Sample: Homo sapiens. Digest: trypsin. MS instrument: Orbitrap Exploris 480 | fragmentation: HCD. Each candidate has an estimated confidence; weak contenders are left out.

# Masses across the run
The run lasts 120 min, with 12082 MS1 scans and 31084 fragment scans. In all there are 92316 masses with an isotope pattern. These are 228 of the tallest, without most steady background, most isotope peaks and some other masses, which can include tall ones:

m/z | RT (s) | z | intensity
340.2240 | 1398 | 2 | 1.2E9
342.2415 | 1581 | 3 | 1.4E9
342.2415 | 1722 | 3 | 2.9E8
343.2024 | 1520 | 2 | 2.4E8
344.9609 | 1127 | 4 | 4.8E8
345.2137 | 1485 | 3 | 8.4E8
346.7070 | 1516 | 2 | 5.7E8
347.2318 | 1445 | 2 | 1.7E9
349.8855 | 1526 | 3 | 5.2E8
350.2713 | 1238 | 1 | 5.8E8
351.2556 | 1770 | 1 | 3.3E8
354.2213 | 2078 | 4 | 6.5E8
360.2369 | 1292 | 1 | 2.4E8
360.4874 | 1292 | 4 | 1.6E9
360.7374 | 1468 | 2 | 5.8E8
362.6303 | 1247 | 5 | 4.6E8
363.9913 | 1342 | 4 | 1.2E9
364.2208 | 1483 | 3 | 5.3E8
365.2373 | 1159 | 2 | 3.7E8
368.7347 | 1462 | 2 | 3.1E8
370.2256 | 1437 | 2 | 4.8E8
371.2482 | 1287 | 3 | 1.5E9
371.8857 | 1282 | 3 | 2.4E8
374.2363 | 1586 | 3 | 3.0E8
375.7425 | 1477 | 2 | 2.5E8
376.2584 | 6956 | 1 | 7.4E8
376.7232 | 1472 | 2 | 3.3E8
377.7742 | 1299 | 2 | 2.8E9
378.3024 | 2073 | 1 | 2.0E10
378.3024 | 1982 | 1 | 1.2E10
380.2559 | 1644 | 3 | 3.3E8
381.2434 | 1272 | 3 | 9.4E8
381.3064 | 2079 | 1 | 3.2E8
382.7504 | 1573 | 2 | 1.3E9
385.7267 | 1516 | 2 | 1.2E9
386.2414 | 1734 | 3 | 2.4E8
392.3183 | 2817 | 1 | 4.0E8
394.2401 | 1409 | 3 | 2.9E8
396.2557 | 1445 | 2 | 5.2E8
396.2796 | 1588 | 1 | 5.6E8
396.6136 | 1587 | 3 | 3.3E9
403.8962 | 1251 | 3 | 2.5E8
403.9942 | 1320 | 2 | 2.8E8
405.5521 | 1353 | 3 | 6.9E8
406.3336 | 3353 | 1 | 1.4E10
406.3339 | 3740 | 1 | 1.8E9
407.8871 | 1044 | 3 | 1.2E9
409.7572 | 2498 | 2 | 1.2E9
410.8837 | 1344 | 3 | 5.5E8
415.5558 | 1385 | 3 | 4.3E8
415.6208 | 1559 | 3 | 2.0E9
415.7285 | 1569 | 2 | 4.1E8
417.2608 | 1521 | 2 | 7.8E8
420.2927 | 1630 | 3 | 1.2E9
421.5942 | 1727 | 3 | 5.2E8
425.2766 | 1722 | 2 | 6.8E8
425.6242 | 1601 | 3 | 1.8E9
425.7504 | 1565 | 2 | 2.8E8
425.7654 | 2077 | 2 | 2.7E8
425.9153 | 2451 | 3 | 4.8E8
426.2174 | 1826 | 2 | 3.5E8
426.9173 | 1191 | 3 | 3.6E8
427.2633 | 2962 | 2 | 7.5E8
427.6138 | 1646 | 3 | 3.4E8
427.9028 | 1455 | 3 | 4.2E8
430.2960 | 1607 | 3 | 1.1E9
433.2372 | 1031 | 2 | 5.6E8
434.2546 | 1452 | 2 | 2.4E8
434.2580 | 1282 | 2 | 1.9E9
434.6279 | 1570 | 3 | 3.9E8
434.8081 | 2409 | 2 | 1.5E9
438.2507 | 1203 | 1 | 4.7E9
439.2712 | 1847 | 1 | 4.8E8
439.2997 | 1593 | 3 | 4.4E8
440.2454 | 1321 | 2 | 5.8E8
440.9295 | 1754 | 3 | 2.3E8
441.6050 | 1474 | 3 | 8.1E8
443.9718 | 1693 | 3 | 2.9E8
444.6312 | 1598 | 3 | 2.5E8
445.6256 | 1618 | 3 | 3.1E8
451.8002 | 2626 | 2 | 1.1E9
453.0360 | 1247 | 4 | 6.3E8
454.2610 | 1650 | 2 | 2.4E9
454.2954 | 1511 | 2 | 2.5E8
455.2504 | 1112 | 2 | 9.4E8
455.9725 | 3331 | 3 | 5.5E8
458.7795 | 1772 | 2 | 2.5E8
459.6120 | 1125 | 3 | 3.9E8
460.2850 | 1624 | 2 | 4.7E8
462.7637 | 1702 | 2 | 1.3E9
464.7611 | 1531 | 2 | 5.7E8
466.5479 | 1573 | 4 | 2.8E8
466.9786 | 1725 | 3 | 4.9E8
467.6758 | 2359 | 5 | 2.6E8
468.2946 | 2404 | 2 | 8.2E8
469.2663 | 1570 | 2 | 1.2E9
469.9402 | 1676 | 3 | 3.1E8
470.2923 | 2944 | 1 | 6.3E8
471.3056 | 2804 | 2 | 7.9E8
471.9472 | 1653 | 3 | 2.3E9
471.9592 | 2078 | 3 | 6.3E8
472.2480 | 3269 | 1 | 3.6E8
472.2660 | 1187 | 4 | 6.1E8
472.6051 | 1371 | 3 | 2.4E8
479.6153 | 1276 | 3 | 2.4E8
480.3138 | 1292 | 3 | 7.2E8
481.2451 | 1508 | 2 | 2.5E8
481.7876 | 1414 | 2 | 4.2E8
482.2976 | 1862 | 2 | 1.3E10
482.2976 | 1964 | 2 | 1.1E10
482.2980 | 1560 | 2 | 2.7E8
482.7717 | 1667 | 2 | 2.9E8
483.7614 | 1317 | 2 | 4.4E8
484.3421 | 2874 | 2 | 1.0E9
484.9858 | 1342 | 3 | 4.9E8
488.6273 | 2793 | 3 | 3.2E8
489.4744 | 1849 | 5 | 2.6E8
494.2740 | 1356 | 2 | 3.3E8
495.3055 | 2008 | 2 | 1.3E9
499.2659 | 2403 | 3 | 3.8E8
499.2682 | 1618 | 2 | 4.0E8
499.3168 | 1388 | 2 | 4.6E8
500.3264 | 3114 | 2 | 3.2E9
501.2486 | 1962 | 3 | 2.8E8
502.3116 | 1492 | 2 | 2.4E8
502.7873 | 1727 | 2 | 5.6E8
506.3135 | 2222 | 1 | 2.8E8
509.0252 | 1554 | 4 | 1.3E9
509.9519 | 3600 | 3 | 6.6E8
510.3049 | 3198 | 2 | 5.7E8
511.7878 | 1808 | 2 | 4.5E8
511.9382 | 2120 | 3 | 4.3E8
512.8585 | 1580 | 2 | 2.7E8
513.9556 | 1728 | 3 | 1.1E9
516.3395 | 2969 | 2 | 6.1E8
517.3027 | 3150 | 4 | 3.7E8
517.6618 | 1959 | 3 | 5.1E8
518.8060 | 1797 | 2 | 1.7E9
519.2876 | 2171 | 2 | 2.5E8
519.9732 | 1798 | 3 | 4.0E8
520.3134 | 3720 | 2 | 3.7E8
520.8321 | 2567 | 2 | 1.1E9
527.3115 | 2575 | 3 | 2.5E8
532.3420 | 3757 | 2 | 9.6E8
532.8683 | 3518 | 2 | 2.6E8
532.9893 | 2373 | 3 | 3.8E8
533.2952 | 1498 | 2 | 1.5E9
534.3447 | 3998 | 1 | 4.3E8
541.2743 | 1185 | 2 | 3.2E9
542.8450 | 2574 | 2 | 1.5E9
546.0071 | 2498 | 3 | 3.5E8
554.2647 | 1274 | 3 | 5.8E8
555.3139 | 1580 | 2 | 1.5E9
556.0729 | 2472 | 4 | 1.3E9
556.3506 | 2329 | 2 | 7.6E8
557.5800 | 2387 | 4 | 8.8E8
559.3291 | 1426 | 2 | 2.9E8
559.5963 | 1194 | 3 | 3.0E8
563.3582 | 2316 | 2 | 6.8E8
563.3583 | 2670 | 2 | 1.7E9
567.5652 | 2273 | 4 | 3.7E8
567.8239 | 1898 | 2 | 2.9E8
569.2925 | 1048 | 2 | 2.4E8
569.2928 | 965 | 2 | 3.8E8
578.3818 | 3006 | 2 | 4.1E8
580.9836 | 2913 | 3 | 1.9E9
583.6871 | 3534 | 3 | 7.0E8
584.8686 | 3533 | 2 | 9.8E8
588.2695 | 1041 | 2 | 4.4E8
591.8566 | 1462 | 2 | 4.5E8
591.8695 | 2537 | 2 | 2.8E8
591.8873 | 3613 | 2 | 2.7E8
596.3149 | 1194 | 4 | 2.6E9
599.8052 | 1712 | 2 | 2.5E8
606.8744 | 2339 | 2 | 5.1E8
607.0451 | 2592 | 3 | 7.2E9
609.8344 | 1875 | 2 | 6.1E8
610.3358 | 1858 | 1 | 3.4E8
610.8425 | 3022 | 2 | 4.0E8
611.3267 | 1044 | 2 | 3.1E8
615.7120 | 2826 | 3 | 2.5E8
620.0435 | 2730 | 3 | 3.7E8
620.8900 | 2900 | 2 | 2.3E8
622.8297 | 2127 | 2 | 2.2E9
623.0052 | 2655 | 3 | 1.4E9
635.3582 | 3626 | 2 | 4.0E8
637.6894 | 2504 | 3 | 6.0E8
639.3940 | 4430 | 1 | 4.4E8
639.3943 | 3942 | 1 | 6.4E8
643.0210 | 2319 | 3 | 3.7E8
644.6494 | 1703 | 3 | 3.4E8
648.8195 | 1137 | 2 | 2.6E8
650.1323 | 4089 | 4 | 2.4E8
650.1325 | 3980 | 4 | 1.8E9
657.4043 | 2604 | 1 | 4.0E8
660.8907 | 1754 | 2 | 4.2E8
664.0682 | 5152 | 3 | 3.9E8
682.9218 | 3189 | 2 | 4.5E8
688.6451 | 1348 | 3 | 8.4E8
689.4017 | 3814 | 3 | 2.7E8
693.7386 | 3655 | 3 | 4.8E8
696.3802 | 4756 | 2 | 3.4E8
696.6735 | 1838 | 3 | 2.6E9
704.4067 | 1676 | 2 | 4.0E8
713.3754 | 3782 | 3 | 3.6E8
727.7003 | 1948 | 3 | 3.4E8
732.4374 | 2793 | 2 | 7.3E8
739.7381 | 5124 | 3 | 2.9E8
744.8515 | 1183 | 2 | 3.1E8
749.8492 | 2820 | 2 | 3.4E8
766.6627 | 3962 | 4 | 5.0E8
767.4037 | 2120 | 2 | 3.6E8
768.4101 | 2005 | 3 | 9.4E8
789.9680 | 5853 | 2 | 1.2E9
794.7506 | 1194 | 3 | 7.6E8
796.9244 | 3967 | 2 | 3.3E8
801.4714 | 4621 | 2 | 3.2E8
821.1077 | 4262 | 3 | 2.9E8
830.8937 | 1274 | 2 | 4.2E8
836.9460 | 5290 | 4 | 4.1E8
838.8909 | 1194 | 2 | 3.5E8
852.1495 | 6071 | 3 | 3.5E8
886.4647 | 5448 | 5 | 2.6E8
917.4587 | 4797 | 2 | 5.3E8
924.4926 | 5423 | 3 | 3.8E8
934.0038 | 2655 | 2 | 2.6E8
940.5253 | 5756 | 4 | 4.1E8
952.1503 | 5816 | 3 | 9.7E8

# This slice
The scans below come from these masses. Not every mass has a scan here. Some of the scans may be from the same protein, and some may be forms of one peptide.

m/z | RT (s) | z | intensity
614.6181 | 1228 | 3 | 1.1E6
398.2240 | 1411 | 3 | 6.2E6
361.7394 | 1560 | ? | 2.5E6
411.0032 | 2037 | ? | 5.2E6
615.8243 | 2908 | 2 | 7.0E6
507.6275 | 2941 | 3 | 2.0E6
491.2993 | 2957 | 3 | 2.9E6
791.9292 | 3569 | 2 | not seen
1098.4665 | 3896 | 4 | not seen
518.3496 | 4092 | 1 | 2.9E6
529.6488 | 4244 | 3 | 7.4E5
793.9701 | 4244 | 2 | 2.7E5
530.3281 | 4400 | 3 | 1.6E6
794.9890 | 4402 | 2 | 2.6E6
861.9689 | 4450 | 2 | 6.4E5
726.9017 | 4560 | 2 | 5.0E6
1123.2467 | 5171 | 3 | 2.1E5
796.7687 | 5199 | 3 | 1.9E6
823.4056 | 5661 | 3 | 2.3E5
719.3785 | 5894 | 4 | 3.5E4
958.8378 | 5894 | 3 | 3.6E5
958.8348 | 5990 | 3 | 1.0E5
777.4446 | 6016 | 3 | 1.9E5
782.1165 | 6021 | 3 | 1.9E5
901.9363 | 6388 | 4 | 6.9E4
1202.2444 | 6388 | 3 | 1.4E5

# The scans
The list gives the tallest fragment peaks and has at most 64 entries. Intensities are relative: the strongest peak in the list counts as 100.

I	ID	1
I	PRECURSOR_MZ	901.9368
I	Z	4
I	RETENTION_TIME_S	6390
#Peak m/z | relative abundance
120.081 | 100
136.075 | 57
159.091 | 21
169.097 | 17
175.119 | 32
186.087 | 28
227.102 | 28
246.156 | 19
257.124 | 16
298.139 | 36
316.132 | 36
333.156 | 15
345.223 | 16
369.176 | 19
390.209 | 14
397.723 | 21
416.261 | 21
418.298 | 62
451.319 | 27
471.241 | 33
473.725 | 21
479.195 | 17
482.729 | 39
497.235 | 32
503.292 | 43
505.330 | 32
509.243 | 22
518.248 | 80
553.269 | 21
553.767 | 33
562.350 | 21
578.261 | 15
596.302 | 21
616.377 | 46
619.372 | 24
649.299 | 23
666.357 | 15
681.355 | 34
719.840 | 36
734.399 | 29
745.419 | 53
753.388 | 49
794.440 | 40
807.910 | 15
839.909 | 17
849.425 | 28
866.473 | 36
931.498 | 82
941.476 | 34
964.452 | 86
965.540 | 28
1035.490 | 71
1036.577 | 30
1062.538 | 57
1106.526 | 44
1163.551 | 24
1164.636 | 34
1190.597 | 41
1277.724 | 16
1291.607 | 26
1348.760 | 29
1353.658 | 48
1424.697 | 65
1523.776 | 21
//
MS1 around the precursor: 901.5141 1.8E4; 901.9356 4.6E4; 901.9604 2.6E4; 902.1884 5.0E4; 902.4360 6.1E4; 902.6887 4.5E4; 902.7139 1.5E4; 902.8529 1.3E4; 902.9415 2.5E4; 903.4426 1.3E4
Peak identities: 120.081 [immonium F]; 136.075 [immonium Y]; 159.091 [immonium W]; 175.119 [y1]; 186.087 [int. GQ]; 227.102 [int. PE]; 246.156 [y2]; 257.124 [int. AGQ]; 298.139 [int. PEA]; 333.156 [int. GQF]; 345.223 [y3]; 369.176 [int. PEAA]; 416.261 [y4]; 418.298 [b1]; 497.235 [int. PEAAQ]; 503.292 [y5]; 505.330 [b2]; 562.350 [b3]; 596.302 [int. PEAAQV]; 616.377 [y6]; 619.372 [b4]; 734.399 [b5]; 745.419 [y7]; 753.388 [y13-H2O(2+)]; 849.425 [b6]; 931.498 [y8]; 964.452 [b7]; 1035.490 [b8]; 1062.538 [y9]; 1106.526 [b9]; 1163.551 [b10]; 1190.597 [y10]; 1291.607 [b11]; 1353.658 [y11]; 1424.697 [y12]; 1523.776 [y13]
Match: [TMTpro]-LSGGDDDAAGQFFPEAAQVAYQMWELSAVAR
Posterior probability: 99%
Source protein: Annexin A6 (ANXA6, P08133)

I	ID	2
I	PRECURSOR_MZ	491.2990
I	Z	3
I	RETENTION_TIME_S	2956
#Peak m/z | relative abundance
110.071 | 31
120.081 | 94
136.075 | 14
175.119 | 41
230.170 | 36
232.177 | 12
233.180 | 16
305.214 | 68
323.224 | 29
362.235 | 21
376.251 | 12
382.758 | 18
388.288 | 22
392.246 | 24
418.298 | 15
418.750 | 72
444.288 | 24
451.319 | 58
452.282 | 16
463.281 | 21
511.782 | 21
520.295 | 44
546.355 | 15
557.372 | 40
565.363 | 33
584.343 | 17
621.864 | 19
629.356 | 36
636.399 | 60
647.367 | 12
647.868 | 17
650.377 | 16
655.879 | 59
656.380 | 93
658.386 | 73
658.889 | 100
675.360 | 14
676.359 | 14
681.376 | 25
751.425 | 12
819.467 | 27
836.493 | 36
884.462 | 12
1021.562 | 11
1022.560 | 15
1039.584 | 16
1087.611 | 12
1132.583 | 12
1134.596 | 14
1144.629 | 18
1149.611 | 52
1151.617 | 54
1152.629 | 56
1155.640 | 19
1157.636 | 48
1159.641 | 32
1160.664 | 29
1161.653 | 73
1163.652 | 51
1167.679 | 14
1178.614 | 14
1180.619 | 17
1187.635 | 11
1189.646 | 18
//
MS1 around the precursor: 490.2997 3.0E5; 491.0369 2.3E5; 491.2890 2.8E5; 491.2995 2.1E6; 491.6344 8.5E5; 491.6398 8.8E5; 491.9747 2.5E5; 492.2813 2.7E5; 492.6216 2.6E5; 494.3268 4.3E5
Peak identities: 120.081 [immonium F]; 305.214 [tag ion]; 418.750 [b4(2+)]; 451.319 [y1]; 557.372 [b2-NH3]; 565.363 [y2]; 636.399 [y3]; 751.425 [y4]; 819.467 [b4-NH3]; 836.493 [b4]
Match: [TMTpro]-RLFDANK[TMTpro]
Posterior probability: 98%
Source protein: Spectrin beta chain, non-erythrocytic 1 (SPTBN1, Q01082) (or a close relative)

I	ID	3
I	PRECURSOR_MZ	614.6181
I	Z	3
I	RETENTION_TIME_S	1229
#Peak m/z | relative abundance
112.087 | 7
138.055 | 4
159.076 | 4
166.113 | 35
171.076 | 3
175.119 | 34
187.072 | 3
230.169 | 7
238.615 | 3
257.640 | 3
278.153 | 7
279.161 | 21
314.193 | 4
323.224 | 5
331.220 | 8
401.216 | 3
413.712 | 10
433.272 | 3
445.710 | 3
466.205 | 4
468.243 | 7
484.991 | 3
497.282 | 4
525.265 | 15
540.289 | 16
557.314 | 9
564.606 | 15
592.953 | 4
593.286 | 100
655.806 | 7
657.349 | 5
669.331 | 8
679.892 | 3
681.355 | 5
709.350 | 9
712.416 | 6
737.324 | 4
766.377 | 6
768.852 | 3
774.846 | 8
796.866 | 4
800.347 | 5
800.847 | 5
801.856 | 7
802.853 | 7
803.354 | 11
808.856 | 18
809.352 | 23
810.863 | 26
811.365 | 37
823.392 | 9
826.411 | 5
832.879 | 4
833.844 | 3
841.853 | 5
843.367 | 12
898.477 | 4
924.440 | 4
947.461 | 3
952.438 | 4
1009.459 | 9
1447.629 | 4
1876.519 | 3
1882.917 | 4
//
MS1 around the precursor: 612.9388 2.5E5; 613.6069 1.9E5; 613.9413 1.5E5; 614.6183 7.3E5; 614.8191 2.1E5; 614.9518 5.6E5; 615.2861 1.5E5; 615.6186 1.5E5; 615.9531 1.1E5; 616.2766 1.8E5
Peak identities: 112.087 [immonium R-NH3]; 166.113 [y2(2+)]; 175.119 [y1]; 279.161 [y4(2+)]; 314.193 [y2-NH3]; 331.220 [y2]; 413.712 [y7-CH4SO(2+)]; 445.710 [y7(2+)]; 468.243 [b1]; 525.265 [b2]; 540.289 [y4-NH3]; 557.314 [y4]; 593.286 [precursor-CH4SO(3+)]; 669.331 [y5-NH3]; 681.355 [a4]; 709.350 [b4]; 766.377 [b5]; 823.392 [b6]; 826.411 [y7-CH4SO]; 924.440 [a7]; 952.438 [b7]; 1009.459 [b8]; 1447.629 [b12-CH4SO]
Match: [TMTpro]-M[Dioxidation]GPSGGEGM[Oxidation]EPERR
Posterior probability: 90%
Source protein: LIM and SH3 domain protein 1 (LASP1, Q14847)

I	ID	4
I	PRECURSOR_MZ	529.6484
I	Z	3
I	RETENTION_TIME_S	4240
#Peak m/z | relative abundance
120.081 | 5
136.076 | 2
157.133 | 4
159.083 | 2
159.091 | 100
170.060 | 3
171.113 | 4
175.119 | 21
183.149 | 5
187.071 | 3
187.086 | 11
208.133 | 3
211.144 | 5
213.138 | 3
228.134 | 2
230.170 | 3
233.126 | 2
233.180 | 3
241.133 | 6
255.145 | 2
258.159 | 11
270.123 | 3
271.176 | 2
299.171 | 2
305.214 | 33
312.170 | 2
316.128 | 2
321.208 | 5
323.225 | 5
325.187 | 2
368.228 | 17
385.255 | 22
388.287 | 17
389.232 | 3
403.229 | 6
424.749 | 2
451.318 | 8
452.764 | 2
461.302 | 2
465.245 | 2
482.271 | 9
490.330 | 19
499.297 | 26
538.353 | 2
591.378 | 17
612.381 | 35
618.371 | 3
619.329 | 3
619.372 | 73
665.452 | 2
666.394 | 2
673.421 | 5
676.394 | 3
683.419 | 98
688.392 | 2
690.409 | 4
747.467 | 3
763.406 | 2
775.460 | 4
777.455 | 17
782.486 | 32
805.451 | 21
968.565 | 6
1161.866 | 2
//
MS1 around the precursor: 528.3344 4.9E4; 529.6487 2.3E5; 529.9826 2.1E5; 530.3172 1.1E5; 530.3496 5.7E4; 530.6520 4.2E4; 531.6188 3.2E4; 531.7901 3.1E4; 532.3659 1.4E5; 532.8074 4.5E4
Peak identities: 159.091 [immonium W]; 171.113 [int. VA]; 175.119 [y1]; 183.149 [int. PL-CO]; 187.071 [int. GE]; 211.144 [int. PL]; 228.134 [int. LN]; 271.176 [y2-NH3]; 299.171 [int. ALN]; 305.214 [tag ion]; 316.128 [int. EW]; 325.187 [int. LNP]; 368.228 [y3-NH3]; 385.255 [y3]; 403.229 [b4(2+)]; 452.764 [b5(2+)]; 482.271 [y4-NH3]; 490.330 [b2]; 499.297 [y4]; 591.378 [a3]; 612.381 [y5]; 619.372 [b3]; 666.394 [y6-NH3]; 683.419 [y6]; 777.455 [a4]; 782.486 [y7]; 805.451 [b4]; 968.565 [y8]
Match: K[TMTpro]GEWVALNPLR
Posterior probability: 95%
Source protein: Complement factor H (CFH, P08603)

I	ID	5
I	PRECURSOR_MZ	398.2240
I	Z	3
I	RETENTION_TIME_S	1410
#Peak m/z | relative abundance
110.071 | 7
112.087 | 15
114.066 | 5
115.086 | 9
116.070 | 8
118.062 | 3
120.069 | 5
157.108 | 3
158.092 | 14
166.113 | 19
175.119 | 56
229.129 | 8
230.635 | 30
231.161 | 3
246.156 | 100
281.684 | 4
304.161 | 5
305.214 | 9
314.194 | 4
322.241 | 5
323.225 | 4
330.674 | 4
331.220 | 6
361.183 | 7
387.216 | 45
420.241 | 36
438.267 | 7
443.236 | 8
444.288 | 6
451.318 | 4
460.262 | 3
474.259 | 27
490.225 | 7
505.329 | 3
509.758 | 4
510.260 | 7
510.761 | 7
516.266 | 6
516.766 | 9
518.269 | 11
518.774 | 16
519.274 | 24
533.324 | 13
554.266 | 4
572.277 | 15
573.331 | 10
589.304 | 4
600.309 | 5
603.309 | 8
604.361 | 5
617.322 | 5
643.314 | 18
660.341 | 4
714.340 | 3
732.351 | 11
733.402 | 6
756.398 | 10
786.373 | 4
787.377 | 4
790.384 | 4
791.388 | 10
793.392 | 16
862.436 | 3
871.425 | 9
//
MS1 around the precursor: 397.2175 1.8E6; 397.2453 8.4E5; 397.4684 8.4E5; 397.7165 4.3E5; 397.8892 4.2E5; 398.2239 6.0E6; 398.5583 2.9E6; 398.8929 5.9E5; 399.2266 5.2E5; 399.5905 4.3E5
Peak identities: 112.087 [immonium R-NH3]; 157.108 [y1-H2O]; 158.092 [y1-NH3]; 166.113 [y2(2+)]; 175.119 [y1]; 230.635 [y3(2+)]; 305.214 [tag ion]; 314.194 [y2-NH3]; 330.674 [y5(2+)]; 331.220 [y2]; 387.216 [y6(2+)]; 420.241 [b1]; 443.236 [y3-NH3]; 460.262 [y3]; 505.329 [a2]; 533.324 [b2]; 572.277 [y4-NH3]; 589.304 [y4]; 604.361 [b3]; 643.314 [y5-NH3]; 660.341 [y5]; 733.402 [b4]; 756.398 [y6-NH3]
Match: [TMTpro]-DLAEERR
Posterior probability: 99%
Source protein: Spectrin beta chain, non-erythrocytic 1 (SPTBN1, Q01082)

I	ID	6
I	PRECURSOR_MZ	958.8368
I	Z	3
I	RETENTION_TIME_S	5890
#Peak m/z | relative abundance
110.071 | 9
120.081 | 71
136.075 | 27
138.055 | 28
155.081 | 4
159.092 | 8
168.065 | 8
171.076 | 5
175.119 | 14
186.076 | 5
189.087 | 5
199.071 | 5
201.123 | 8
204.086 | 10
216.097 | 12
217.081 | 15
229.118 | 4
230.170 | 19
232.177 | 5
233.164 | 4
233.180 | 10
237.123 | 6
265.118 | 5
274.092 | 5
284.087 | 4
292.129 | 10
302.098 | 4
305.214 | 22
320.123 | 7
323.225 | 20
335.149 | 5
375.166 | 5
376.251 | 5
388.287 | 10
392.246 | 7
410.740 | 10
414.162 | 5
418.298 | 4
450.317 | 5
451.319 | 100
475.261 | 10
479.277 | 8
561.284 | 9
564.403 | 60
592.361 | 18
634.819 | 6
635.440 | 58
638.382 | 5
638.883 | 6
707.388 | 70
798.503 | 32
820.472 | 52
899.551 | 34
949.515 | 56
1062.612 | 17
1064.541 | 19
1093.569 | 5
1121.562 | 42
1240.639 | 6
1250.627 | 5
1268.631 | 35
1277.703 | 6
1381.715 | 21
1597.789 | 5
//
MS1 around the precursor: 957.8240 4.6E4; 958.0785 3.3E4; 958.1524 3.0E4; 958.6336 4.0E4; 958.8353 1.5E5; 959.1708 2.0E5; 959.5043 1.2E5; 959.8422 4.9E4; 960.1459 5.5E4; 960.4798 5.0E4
Peak identities: 120.081 [immonium F]; 136.075 [immonium Y]; 189.087 [int. SE-CO]; 199.071 [int. SE-H2O]; 201.123 [int. SI]; 216.097 [int. SQ]; 217.081 [int. SE]; 229.118 [int. ID]; 237.123 [int. YT-CO]; 265.118 [int. YT]; 284.087 [int. EN[Deamidated]G-H2O]; 292.129 [int. QY]; 302.098 [int. EN[Deamidated]G]; 305.214 [tag ion]; 320.123 [int. N[Deamidated]GF]; 392.246 [b1]; 451.319 [y1]; 479.277 [b2]; 564.403 [y2]; 592.361 [b3]; 635.440 [y3]; 707.388 [b4]; 798.503 [y4]; 820.472 [b5]; 899.551 [y5]; 949.515 [b6]; 1062.612 [y6]; 1064.541 [b7]; 1093.569 [a8]; 1121.562 [b8]; 1240.639 [a9]; 1250.627 [b9-H2O]; 1268.631 [b9]; 1277.703 [y8]; 1381.715 [b10]; 1597.789 [b12]
Match: [TMTpro]-SSIDIEN[Deamidated]GFISESQYTYALK[TMTpro]
Posterior probability: 99%
Source protein: Complement factor H (CFH, P08603)

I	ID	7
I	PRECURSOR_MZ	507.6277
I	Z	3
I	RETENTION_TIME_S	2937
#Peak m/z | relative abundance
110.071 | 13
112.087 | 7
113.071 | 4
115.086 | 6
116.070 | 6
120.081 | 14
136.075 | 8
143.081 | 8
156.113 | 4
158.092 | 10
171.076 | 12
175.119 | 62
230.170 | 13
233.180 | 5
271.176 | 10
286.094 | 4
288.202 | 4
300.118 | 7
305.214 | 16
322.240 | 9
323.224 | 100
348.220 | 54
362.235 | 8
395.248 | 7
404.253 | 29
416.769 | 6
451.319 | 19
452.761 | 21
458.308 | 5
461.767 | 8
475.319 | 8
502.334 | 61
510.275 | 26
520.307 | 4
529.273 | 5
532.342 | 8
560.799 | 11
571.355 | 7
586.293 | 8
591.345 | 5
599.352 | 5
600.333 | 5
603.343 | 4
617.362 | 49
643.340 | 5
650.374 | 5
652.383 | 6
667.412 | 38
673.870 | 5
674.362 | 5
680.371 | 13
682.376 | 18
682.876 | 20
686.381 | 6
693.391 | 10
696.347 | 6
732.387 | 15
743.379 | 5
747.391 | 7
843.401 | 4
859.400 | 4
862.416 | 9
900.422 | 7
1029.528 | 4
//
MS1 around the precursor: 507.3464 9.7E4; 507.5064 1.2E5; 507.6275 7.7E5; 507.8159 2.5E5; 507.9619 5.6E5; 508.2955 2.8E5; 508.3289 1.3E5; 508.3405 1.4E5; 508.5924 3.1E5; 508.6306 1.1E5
Peak identities: 112.087 [immonium R-NH3]; 158.092 [y1-NH3]; 175.119 [y1]; 271.176 [y2-NH3]; 288.202 [y2]; 305.214 [tag ion]; 362.235 [b1]; 395.248 [b5(2+)]; 452.761 [b6(2+)]; 475.319 [b2]; 502.334 [y4]; 510.275 [b7(2+)]; 532.342 [b3]; 560.799 [b8(2+)]; 599.352 [y5-H2O]; 600.333 [y5-NH3]; 617.362 [y5]; 732.387 [y6]; 1029.528 [y9-NH3]
Match: [TMTpro]-GLGTRDN[Deamidated]TLIR
Posterior probability: 99%
Source protein: Annexin A6 (ANXA6, P08133)

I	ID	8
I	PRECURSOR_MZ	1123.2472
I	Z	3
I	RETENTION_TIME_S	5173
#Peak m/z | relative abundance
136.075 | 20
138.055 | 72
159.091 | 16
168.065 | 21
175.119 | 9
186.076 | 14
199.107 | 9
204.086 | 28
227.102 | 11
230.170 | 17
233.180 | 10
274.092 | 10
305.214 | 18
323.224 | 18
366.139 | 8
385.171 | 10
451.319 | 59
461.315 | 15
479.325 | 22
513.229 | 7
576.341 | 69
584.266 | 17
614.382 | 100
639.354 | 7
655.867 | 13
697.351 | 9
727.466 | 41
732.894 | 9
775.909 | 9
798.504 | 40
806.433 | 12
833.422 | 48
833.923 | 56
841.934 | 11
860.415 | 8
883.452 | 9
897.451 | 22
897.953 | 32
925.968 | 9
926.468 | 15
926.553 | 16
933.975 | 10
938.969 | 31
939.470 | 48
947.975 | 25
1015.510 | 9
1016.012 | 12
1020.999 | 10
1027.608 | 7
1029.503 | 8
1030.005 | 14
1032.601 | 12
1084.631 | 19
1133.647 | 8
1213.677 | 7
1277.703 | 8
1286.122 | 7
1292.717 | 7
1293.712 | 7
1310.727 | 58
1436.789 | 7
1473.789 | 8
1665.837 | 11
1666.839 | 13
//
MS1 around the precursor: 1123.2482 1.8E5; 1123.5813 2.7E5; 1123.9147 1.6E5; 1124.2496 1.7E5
Peak identities: 136.075 [immonium Y]; 159.091 [immonium W]; 199.107 [int. PE-CO]; 227.102 [int. PE]; 305.214 [tag ion]; 385.171 [int. PEGT]; 451.319 [y1]; 461.315 [b1]; 513.229 [int. PEGTQ]; 576.341 [b2]; 584.266 [int. PEGTQA]; 614.382 [y2]; 639.354 [b9(2+)]; 655.867 [y9(2+)]; 727.466 [y3]; 775.909 [b11(2+)]; 798.504 [y4]; 806.433 [b4]; 833.422 [b12(2+)]; 833.923 [b12(2+)+i]; 897.451 [b13(2+)]; 897.953 [b13(2+)+i]; 926.553 [y5]; 938.969 [b14-H2O(2+)]; 939.470 [b14-NH3(2+)]; 947.975 [b14(2+)]; 1020.999 [b15-NH3(2+)]; 1027.608 [y6]; 1029.503 [b15(2+)]; 1030.005 [b15(2+)+i]; 1032.601 [b6]; 1084.631 [y7]; 1133.647 [b7]; 1213.677 [y8]; 1277.703 [b9]; 1292.717 [y9-H2O]; 1293.712 [y9-H2O+i]; 1310.727 [y9]; 1473.789 [y10]; 1665.837 [b12]; 1666.839 [b12+i]
Match: [TMTpro]-RN[Deamidated]TEILTGSWSDQTYPEGTQAIYK[TMTpro]
Posterior probability: 98%
Source protein: Complement factor H (CFH, P08603)

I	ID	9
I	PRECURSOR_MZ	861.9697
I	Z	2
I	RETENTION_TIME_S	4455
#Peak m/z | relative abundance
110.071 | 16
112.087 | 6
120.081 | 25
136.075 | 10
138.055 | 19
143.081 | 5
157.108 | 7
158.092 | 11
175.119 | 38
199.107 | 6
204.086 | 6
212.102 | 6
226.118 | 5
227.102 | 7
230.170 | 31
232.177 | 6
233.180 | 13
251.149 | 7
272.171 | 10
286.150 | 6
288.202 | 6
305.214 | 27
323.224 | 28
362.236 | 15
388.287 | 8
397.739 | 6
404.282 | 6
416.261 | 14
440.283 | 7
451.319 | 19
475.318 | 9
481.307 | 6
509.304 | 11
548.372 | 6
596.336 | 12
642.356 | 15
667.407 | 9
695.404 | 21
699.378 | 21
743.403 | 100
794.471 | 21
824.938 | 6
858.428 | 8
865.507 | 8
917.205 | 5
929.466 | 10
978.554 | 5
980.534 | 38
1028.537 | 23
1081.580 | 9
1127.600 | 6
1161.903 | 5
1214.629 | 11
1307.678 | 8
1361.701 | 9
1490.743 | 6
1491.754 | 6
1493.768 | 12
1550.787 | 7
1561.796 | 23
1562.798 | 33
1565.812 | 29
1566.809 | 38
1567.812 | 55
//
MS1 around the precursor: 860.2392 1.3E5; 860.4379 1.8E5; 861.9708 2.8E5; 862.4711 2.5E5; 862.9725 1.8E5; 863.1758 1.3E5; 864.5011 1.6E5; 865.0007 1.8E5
Peak identities: 112.087 [immonium R-NH3]; 120.081 [immonium F]; 157.108 [y1-H2O]; 158.092 [y1-NH3]; 175.119 [y1]; 199.107 [int. TP]; 227.102 [int. PE]; 286.150 [y2-NH3]; 305.214 [tag ion]; 362.236 [b1]; 416.261 [y3]; 481.307 [a2]; 509.304 [b2]; 596.336 [b3]; 642.356 [y5]; 667.407 [a4]; 695.404 [b4]; 743.403 [y6]; 794.471 [b5]; 858.428 [y7]; 865.507 [b6]; 929.466 [y8]; 980.534 [b7]; 1028.537 [y9]; 1081.580 [b8]; 1127.600 [y10]; 1214.629 [y11]; 1307.678 [b10]; 1361.701 [y12]
Match: [TMTpro]-GFSVVADTPELQR
Posterior probability: 99%
Source protein: LIM and SH3 domain protein 1 (LASP1, Q14847)

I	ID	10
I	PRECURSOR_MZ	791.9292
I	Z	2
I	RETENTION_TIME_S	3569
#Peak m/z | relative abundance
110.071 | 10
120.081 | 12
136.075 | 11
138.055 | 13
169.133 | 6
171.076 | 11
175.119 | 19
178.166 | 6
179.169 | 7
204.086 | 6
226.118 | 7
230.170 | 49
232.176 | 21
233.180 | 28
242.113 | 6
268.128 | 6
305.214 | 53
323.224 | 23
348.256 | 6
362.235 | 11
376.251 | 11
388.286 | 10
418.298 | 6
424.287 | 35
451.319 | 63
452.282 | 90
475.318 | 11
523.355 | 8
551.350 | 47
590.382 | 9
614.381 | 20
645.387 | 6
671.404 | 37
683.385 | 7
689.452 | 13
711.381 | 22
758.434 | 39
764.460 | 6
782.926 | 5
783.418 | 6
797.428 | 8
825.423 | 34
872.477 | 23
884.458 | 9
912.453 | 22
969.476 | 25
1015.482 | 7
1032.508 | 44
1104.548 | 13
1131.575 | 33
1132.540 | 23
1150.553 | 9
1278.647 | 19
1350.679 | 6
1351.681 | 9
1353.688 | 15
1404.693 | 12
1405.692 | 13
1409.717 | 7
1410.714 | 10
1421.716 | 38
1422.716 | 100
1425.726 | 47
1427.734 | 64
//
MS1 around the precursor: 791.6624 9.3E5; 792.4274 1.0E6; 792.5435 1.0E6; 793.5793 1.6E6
Peak identities: 120.081 [immonium F]; 136.075 [immonium Y]; 305.214 [tag ion]; 424.287 [a1]; 451.319 [y1]; 452.282 [b1]; 523.355 [a2]; 551.350 [b2]; 614.381 [y2]; 671.404 [y3]; 683.385 [a3]; 711.381 [b3]; 758.434 [y4]; 782.926 [precursor-H2O(2+)]; 783.418 [precursor-NH3(2+)]; 797.428 [a4]; 825.423 [b4]; 872.477 [y5]; 884.458 [a5]; 912.453 [b5]; 969.476 [b6]; 1015.482 [y6-NH3]; 1032.508 [y6]; 1104.548 [a7]; 1131.575 [y7]; 1132.540 [b7]
Match: [TMTpro]-FVC[Carbamidomethyl]NSGYK[TMTpro]
Posterior probability: 99%
Source protein: Complement factor H (CFH, P08603)

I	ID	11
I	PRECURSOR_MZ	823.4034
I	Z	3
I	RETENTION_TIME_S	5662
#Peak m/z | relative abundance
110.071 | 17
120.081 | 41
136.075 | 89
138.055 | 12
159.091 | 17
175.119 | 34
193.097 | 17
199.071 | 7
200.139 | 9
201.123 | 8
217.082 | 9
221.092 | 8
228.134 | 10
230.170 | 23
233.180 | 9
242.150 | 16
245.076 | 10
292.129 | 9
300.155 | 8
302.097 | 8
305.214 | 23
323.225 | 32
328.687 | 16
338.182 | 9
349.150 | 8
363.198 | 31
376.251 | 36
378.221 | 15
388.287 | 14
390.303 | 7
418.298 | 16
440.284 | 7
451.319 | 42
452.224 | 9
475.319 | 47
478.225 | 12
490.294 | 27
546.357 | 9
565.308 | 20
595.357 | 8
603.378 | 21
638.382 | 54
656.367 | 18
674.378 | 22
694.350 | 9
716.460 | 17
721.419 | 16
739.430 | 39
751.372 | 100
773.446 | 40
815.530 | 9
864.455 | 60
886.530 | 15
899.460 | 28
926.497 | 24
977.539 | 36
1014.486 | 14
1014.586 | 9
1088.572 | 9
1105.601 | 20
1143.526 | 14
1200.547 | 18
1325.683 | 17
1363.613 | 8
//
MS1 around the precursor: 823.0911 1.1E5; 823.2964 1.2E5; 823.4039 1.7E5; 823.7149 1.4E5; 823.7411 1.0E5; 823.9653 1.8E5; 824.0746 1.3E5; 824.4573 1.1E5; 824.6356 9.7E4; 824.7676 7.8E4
Peak identities: 136.075 [immonium Y]; 175.119 [y1]; 193.097 [int. GY-CO]; 200.139 [int. IN-CO]; 217.082 [int. N[Deamidated]E-CO]; 221.092 [int. GY]; 228.134 [int. IN]; 242.150 [int. QL]; 245.076 [int. N[Deamidated]E]; 292.129 [int. YQ]; 300.155 [int. LGE]; 302.097 [int. N[Deamidated]EG]; 305.214 [tag ion]; 338.182 [y2]; 349.150 [int. GYQ]; 376.251 [b1]; 452.224 [y3]; 475.319 [b2]; 565.308 [y4]; 638.382 [b3]; 694.350 [y5]; 721.419 [b4-H2O]; 739.430 [b4]; 751.372 [y6]; 864.455 [y7]; 899.460 [b5]; 977.539 [y8]; 1014.486 [b6]; 1088.572 [y9-NH3]; 1105.601 [y9]; 1143.526 [b7]; 1200.547 [b8]; 1325.683 [y11]; 1363.613 [b9]
Match: [TMTpro]-AVYTC[Carbamidomethyl]N[Deamidated]EGYQLLGEINYR
Posterior probability: 99%
Source protein: Complement factor H (CFH, P08603)

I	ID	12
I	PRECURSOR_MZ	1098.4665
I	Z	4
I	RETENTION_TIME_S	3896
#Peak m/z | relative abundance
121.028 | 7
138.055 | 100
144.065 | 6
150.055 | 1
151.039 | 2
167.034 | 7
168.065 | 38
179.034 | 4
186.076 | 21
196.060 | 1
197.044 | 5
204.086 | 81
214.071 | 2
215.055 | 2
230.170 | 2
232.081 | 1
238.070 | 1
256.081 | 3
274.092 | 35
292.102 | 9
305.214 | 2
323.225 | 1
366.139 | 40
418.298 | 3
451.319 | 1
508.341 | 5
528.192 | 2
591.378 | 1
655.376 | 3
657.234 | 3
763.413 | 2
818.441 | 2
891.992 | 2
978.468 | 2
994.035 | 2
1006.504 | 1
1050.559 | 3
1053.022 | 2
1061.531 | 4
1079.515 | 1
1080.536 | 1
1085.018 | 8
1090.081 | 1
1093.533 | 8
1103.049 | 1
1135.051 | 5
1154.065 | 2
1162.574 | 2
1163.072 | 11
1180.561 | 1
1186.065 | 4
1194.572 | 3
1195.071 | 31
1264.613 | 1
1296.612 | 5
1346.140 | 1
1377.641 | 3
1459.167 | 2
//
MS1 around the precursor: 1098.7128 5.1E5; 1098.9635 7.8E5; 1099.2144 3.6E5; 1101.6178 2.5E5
Peak identities: 138.055 [HexNAc fragment]; 144.065 [HexNAc fragment]; 168.065 [HexNAc-2H2O]; 186.076 [HexNAc-H2O]; 204.086 [HexNAc]; 274.092 [NeuAc-H2O]; 292.102 [NeuAc]; 305.214 [tag ion]; 366.139 [HexHexNAc]; 418.298 [b1]; 451.319 [y1]; 508.341 [y2]; 528.192 [Hex2HexNAc]; 591.378 [y3-CH4SO]; 655.376 [y3]; 657.234 [HexHexNAcNeuAc]; 763.413 [b4]; 818.441 [y4]; 978.468 [y5]; 1006.504 [b6]; 1079.515 [y6]; 1093.533 [Y0(2+)]; 1180.561 [y7]; 1195.071 [Y1(2+)]; 1296.612 [Y2(2+)]; 1377.641 [Y3(2+)]
Match: [TMTpro]-ISEEN[Glycan:HexNAc4Hex5NeuAc2]ETTC[Carbamidomethyl]YM[Oxidation]GK[TMTpro]
Posterior probability: 90%
Source protein: Complement factor H (CFH, P08603)

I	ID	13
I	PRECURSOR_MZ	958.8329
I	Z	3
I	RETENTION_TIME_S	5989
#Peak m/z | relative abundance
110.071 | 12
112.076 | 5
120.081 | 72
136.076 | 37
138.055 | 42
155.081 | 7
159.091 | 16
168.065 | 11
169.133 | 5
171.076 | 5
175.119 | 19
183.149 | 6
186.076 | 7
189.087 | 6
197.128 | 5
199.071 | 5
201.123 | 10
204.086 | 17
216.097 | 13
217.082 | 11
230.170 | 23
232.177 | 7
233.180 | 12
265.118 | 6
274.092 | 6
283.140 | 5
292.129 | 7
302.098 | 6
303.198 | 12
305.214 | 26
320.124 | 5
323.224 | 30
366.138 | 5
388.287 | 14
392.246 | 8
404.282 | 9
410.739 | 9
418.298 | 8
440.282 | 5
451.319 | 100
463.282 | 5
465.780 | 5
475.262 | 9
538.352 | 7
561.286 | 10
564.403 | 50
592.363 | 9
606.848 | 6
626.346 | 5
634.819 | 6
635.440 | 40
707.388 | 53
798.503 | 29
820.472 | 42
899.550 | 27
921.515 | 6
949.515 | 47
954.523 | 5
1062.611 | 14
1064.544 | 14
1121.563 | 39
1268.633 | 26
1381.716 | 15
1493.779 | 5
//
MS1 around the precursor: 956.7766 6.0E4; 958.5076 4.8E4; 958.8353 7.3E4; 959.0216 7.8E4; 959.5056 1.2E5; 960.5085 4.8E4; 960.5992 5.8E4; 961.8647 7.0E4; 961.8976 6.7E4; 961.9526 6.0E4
The same precursor as scan 6, but 2 min later. Recurring here: scan 6's b9, b10, y1, y2, y3, y4, y5 and y6.
Peak identities: 120.081 [immonium F]; 136.076 [immonium Y]; 189.087 [int. SE-CO]; 199.071 [int. SE-H2O]; 201.123 [int. SI]; 216.097 [int. SQ]; 217.082 [int. SE]; 265.118 [int. YT]; 292.129 [int. QY]; 302.098 [int. EN[Deamidated]G]; 305.214 [tag ion]; 320.124 [int. N[Deamidated]GF]; 392.246 [b1]; 451.319 [y1]; 564.403 [y2]; 592.363 [b3]; 635.440 [y3]; 707.388 [b4]; 798.503 [y4]; 820.472 [b5]; 899.550 [y5]; 921.515 [a6]; 949.515 [b6]; 1062.611 [y6]; 1064.544 [b7]; 1121.563 [b8]; 1268.633 [b9]; 1381.716 [b10]; 1493.779 [y10]
Match: [TMTpro]-SSIDIEN[Deamidated]GFISESQYTYALK[TMTpro]
Posterior probability: 99%
Source protein: Complement factor H (CFH, P08603)

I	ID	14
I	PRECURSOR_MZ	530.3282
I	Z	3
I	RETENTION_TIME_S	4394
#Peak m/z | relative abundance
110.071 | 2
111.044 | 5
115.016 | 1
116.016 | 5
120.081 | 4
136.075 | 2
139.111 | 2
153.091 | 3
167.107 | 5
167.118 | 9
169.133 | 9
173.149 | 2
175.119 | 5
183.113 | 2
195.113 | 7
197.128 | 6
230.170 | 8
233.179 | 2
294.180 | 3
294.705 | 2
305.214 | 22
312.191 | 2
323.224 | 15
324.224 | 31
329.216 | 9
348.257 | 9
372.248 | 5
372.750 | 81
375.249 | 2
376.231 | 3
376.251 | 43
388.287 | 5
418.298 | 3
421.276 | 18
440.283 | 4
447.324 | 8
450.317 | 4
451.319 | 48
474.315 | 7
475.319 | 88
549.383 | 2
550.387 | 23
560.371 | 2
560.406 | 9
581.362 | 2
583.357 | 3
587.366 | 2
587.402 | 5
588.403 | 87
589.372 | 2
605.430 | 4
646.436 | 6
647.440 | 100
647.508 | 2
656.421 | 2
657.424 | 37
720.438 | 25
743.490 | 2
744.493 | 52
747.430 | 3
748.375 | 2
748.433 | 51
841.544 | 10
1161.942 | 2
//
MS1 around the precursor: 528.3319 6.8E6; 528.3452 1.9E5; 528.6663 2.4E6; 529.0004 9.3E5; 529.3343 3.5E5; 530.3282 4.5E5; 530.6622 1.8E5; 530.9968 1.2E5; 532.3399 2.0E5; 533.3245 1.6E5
Peak identities: 167.118 [int. PP-CO]; 169.133 [int. PV-CO]; 195.113 [int. PP]; 197.128 [int. PV]; 294.180 [int. PPV]; 305.214 [tag ion]; 324.224 [y3(2+)]; 348.257 [a1]; 372.750 [y4(2+)]; 376.251 [b1]; 421.276 [y5(2+)]; 447.324 [a2]; 451.319 [y1]; 475.319 [b2]; 550.387 [y2]; 560.406 [a3]; 588.403 [b3]; 647.440 [y3]; 720.438 [a4]; 744.493 [y4]; 748.433 [b4]; 841.544 [y5]
Match: [TMTpro]-AVLC[Carbamidomethyl]PPPVK[TMTpro]
Posterior probability: 99%
Source protein: Ras-related C3 botulinum toxin substrate 1 (RAC1, P63000) (or a close relative)

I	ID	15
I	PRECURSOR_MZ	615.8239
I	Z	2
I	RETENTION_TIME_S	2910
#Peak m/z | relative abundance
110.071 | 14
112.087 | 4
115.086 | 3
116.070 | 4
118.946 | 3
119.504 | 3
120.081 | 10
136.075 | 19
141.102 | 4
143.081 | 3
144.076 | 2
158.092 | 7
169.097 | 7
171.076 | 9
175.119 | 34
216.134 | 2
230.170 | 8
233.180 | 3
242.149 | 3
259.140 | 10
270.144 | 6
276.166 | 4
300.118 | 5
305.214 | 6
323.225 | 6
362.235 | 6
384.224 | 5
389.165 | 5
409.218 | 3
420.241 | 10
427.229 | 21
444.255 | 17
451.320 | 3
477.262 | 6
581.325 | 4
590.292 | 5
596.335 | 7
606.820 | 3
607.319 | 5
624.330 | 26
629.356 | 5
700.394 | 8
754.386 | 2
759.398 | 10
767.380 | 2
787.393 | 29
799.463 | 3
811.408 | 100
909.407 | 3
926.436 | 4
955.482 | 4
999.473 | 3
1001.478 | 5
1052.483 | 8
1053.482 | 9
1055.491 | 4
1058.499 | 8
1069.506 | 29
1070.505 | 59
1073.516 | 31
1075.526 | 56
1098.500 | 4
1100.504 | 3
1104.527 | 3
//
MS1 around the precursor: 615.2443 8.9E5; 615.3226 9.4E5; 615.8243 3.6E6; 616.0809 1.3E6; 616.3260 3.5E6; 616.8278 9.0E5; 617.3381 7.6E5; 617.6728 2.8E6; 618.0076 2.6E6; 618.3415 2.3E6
Peak identities: 112.087 [immonium R-NH3]; 120.081 [immonium F]; 136.075 [immonium Y]; 141.102 [int. PA-CO]; 158.092 [y1-NH3]; 169.097 [int. PA]; 175.119 [y1]; 259.140 [y2-NH3]; 270.144 [int. PAT]; 276.166 [y2]; 305.214 [tag ion]; 420.241 [b1]; 427.229 [y4-NH3]; 444.255 [y4]; 477.262 [b2]; 590.292 [y5-NH3]; 596.335 [a3]; 606.820 [precursor-H2O(2+)]; 607.319 [y5]; 624.330 [b3]; 754.386 [y6]; 759.398 [a4]; 787.393 [b4]; 811.408 [y7]; 955.482 [b6]
Match: [TMTpro]-N[Deamidated]GFYPATR
Posterior probability: 99%
Source protein: Complement factor H (CFH, P08603)

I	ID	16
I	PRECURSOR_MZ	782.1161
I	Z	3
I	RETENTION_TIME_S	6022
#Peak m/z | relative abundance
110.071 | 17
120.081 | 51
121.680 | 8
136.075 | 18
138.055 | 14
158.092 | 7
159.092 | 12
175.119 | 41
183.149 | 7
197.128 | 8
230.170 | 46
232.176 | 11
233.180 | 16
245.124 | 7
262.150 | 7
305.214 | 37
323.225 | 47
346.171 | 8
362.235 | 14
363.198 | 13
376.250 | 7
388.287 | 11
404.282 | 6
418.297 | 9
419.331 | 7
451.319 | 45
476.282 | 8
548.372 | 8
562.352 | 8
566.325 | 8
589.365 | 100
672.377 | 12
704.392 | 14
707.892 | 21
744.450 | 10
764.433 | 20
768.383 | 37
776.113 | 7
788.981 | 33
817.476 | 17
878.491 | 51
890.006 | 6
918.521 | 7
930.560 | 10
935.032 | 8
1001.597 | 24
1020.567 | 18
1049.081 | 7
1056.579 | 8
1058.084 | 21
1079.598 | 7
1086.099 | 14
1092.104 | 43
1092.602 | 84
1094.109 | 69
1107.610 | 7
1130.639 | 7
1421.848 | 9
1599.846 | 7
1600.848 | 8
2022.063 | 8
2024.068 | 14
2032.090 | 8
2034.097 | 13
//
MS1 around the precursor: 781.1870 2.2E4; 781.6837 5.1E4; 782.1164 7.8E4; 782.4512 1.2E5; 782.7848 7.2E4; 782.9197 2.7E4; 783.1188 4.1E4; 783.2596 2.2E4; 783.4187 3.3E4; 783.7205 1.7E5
Peak identities: 120.081 [immonium F]; 158.092 [y1-NH3]; 175.119 [y1]; 245.124 [y2-NH3]; 262.150 [y2]; 305.214 [tag ion]; 346.171 [y3-NH3]; 362.235 [b1]; 363.198 [y3]; 476.282 [y4]; 566.325 [b3]; 589.365 [y5]; 672.377 [b7(2+)]; 704.392 [y6]; 707.892 [b8(2+)]; 764.433 [b9(2+)]; 768.383 [b5]; 776.113 [precursor-H2O(3+)]; 788.981 [y11(2+)]; 817.476 [y7]; 878.491 [b11(2+)]; 890.006 [y13(2+)]; 918.521 [y14(2+)]; 930.560 [y8]; 935.032 [b12(2+)]; 1001.597 [y9]
Match: [TMTpro]-GFGSDK[TMTpro]E[Methyl]AILDIITSR
Posterior probability: 90%
Source protein: Annexin A6 (ANXA6, P08133)

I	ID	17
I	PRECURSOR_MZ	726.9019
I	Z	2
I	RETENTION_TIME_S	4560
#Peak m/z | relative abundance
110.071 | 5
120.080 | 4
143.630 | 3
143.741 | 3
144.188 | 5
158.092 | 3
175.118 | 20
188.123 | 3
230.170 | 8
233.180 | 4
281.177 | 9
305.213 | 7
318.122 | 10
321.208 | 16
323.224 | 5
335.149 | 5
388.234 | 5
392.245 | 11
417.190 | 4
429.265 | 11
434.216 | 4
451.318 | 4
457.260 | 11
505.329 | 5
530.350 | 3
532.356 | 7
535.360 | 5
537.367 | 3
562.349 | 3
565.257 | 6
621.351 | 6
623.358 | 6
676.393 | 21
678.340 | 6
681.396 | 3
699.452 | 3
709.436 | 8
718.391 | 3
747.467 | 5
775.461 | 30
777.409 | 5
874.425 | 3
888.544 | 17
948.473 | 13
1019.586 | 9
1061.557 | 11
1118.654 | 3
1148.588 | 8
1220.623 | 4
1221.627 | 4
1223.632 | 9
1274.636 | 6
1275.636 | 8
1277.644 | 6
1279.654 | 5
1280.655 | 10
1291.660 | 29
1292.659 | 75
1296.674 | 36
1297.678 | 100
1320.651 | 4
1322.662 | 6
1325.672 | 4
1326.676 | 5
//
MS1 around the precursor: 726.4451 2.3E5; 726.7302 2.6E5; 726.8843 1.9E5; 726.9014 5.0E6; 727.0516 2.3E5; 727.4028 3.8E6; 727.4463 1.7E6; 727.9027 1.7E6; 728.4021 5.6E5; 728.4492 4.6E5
Peak identities: 158.092 [y1-NH3]; 175.118 [y1]; 305.213 [tag ion]; 318.122 [y2-NH3]; 335.149 [y2]; 392.245 [b1]; 417.190 [y3-NH3]; 434.216 [y3]; 505.329 [b2]; 562.349 [b3]; 565.257 [y4]; 676.393 [b4]; 678.340 [y5]; 718.391 [precursor-NH3(2+)]; 747.467 [a5]; 775.461 [b5]; 777.409 [y6]; 874.425 [y7-NH3]; 888.544 [b6]; 948.473 [y8]; 1019.586 [b7]; 1061.557 [y9]; 1118.654 [b8]
Match: [TMTpro]-SLGNVIMVC[Carbamidomethyl]R
Posterior probability: 99%
Source protein: Complement factor H (CFH, P08603)

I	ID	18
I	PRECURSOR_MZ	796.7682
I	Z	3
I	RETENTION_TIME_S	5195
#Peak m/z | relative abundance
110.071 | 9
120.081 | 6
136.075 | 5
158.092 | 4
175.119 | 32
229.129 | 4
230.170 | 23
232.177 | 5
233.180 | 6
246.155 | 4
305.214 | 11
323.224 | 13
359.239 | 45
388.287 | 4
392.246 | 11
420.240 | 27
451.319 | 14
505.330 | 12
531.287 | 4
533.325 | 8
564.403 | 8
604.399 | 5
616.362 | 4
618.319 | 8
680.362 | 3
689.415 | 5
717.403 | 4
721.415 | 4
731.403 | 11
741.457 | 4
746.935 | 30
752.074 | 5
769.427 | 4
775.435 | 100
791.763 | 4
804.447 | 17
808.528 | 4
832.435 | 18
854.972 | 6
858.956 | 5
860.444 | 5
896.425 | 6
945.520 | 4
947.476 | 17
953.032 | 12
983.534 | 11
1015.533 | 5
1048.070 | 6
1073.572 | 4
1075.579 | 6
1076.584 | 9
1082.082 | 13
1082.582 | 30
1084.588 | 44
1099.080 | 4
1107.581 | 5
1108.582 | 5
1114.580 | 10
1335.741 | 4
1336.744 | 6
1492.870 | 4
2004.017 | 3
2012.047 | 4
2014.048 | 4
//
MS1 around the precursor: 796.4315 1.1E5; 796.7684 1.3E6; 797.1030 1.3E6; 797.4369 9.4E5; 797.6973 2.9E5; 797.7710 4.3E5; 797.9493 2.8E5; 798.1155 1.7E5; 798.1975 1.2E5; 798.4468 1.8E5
Peak identities: 158.092 [y1-NH3]; 175.119 [y1]; 229.129 [y2-NH3]; 246.155 [y2]; 305.214 [tag ion]; 359.239 [y3]; 392.246 [a1]; 420.240 [b1]; 505.330 [a2]; 531.287 [y5]; 533.325 [b2]; 616.362 [b3-CH4SO]; 618.319 [y6]; 680.362 [b3]; 721.415 [b7(2+)]; 731.403 [y7]; 746.935 [y11(2+)]; 775.435 [precursor-CH4SO(3+)]; 804.447 [y12(2+)]; 832.435 [b5-CH4SO]; 854.972 [y13(2+)]; 860.444 [y8]; 896.425 [b5]; 945.520 [b6-CH4SO]; 947.476 [y9]; 1015.533 [b13(2+)]; 1099.080 [b15-NH3(2+)]; 1492.870 [y11]; 2012.047 [b13-H2O]
Match: [TMTpro]-DLM[Oxidation]TDLK[TMTpro]SEISGDLAR
Posterior probability: 99%
Source protein: Annexin A6 (ANXA6, P08133)

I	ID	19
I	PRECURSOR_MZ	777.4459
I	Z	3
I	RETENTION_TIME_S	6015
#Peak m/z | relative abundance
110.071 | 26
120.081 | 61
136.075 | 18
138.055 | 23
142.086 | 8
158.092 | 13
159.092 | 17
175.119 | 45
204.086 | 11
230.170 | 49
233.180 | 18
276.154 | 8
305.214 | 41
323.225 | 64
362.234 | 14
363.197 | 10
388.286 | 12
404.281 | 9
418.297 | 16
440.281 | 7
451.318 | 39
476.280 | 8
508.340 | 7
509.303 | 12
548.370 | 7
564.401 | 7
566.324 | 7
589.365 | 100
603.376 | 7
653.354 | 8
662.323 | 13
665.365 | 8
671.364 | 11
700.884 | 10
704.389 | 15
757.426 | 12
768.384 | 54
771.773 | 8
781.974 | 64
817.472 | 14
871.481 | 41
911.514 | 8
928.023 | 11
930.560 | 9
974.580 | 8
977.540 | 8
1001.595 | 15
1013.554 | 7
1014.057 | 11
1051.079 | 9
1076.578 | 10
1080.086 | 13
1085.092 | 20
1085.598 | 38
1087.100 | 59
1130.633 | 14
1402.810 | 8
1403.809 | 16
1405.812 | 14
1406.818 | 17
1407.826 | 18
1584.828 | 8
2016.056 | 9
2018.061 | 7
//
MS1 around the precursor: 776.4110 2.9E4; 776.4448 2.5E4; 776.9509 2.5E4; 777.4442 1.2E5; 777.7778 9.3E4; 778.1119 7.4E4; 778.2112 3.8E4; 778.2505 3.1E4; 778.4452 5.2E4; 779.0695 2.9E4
Relative to scan 16, this peptide measures about 14.01 Da lighter. Recurring here: scan 16's y1, y3, y4, y5, y6, y7, y8 and y9. Moved by the same mass, divided by the ion's charge: scan 16's b7(2+) to 665.365, b8(2+) to 700.884, b9(2+) to 757.426, b11(2+) to 871.481, b12(2+) to 928.023.
Peak identities: 120.081 [immonium F]; 158.092 [y1-NH3]; 175.119 [y1]; 305.214 [tag ion]; 362.234 [b1]; 363.197 [y3]; 476.280 [y4]; 509.303 [b2]; 566.324 [b3]; 589.365 [y5]; 653.354 [b4]; 665.365 [b7(2+)]; 700.884 [b8(2+)]; 704.389 [y6]; 757.426 [b9(2+)]; 768.384 [b5]; 771.773 [precursor-NH3(3+)]; 781.974 [y11(2+)]; 817.472 [y7]; 871.481 [b11(2+)]; 911.514 [y14(2+)]; 928.023 [b12(2+)]; 930.560 [y8]; 1001.595 [y9]; 1130.633 [y10]
Match: [TMTpro]-GFGSDK[TMTpro]EAILDIITSR
Posterior probability: 99%
Source protein: Annexin A6 (ANXA6, P08133)

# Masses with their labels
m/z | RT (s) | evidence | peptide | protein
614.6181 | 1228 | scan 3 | [TMTpro]-M[Dioxidation]GPSGGEGM[Oxidation]EPERR | LASP1
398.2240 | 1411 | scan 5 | [TMTpro]-DLAEERR | SPTBN1
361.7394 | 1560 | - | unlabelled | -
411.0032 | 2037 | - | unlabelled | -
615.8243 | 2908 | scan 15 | [TMTpro]-N[Deamidated]GFYPATR | CFH
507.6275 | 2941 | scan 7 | [TMTpro]-GLGTRDN[Deamidated]TLIR | ANXA6
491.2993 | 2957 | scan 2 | [TMTpro]-RLFDANK[TMTpro] | SPTBN1 (or a close relative)
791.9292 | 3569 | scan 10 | [TMTpro]-FVC[Carbamidomethyl]NSGYK[TMTpro] | CFH
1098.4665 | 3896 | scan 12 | [TMTpro]-ISEEN[Glycan:HexNAc4Hex5NeuAc2]ETTC[Carbamidomethyl]YM[Oxidation]GK[TMTpro] | CFH
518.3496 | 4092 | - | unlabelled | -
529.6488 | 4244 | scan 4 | K[TMTpro]GEWVALNPLR | CFH
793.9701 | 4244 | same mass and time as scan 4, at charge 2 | K[TMTpro]GEWVALNPLR | CFH
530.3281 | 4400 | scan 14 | [TMTpro]-AVLC[Carbamidomethyl]PPPVK[TMTpro] | RAC1 (or a close relative)
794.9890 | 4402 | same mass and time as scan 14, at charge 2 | [TMTpro]-AVLC[Carbamidomethyl]PPPVK[TMTpro] | RAC1 (or a close relative)
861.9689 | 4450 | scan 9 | [TMTpro]-GFSVVADTPELQR | LASP1
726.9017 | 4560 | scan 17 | [TMTpro]-SLGNVIMVC[Carbamidomethyl]R | CFH
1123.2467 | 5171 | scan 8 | [TMTpro]-RN[Deamidated]TEILTGSWSDQTYPEGTQAIYK[TMTpro] | CFH
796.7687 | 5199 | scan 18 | [TMTpro]-DLM[Oxidation]TDLK[TMTpro]SEISGDLAR | ANXA6
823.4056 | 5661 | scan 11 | [TMTpro]-AVYTC[Carbamidomethyl]N[Deamidated]EGYQLLGEINYR | CFH
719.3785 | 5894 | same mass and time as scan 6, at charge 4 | [TMTpro]-SSIDIEN[Deamidated]GFISESQYTYALK[TMTpro] | CFH
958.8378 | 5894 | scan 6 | [TMTpro]-SSIDIEN[Deamidated]GFISESQYTYALK[TMTpro] | CFH
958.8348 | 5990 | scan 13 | [TMTpro]-SSIDIEN[Deamidated]GFISESQYTYALK[TMTpro] | CFH
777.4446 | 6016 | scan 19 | [TMTpro]-GFGSDK[TMTpro]EAILDIITSR | ANXA6
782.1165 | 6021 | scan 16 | [TMTpro]-GFGSDK[TMTpro]E[Methyl]AILDIITSR | ANXA6
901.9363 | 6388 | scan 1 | [TMTpro]-LSGGDDDAAGQFFPEAAQVAYQMWELSAVAR | ANXA6
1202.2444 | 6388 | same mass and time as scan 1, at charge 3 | [TMTpro]-LSGGDDDAAGQFFPEAAQVAYQMWELSAVAR | ANXA6

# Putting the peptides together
- Scans 1, 7, 16, 18 and 19: 4 peptides of Annexin A6 (ANXA6, P08133). These scans cover residues 35-50, 266-276, 320-350 and 412-427 of its 673 residues.
- Scans 2 and 5: 2 peptides of Spectrin beta chain, non-erythrocytic 1 (SPTBN1, Q01082). These scans cover residues 1375-1381 and 1685-1691 of its 2364 residues. 1 of the peptides could also come from a close relative.
- Scans 3 and 9: 2 peptides of LIM and SH3 domain protein 1 (LASP1, Q14847). These scans cover residues 97-109 and 131-144 of its 261 residues.
- Scans 4, 6, 8, 10, 11, 12, 13, 15 and 17: 8 peptides of Complement factor H (CFH, P08603). These scans cover residues 28-51, 58-78, 110-127, 176-183, 296-303, 451-470 and 907-919 of its 1231 residues.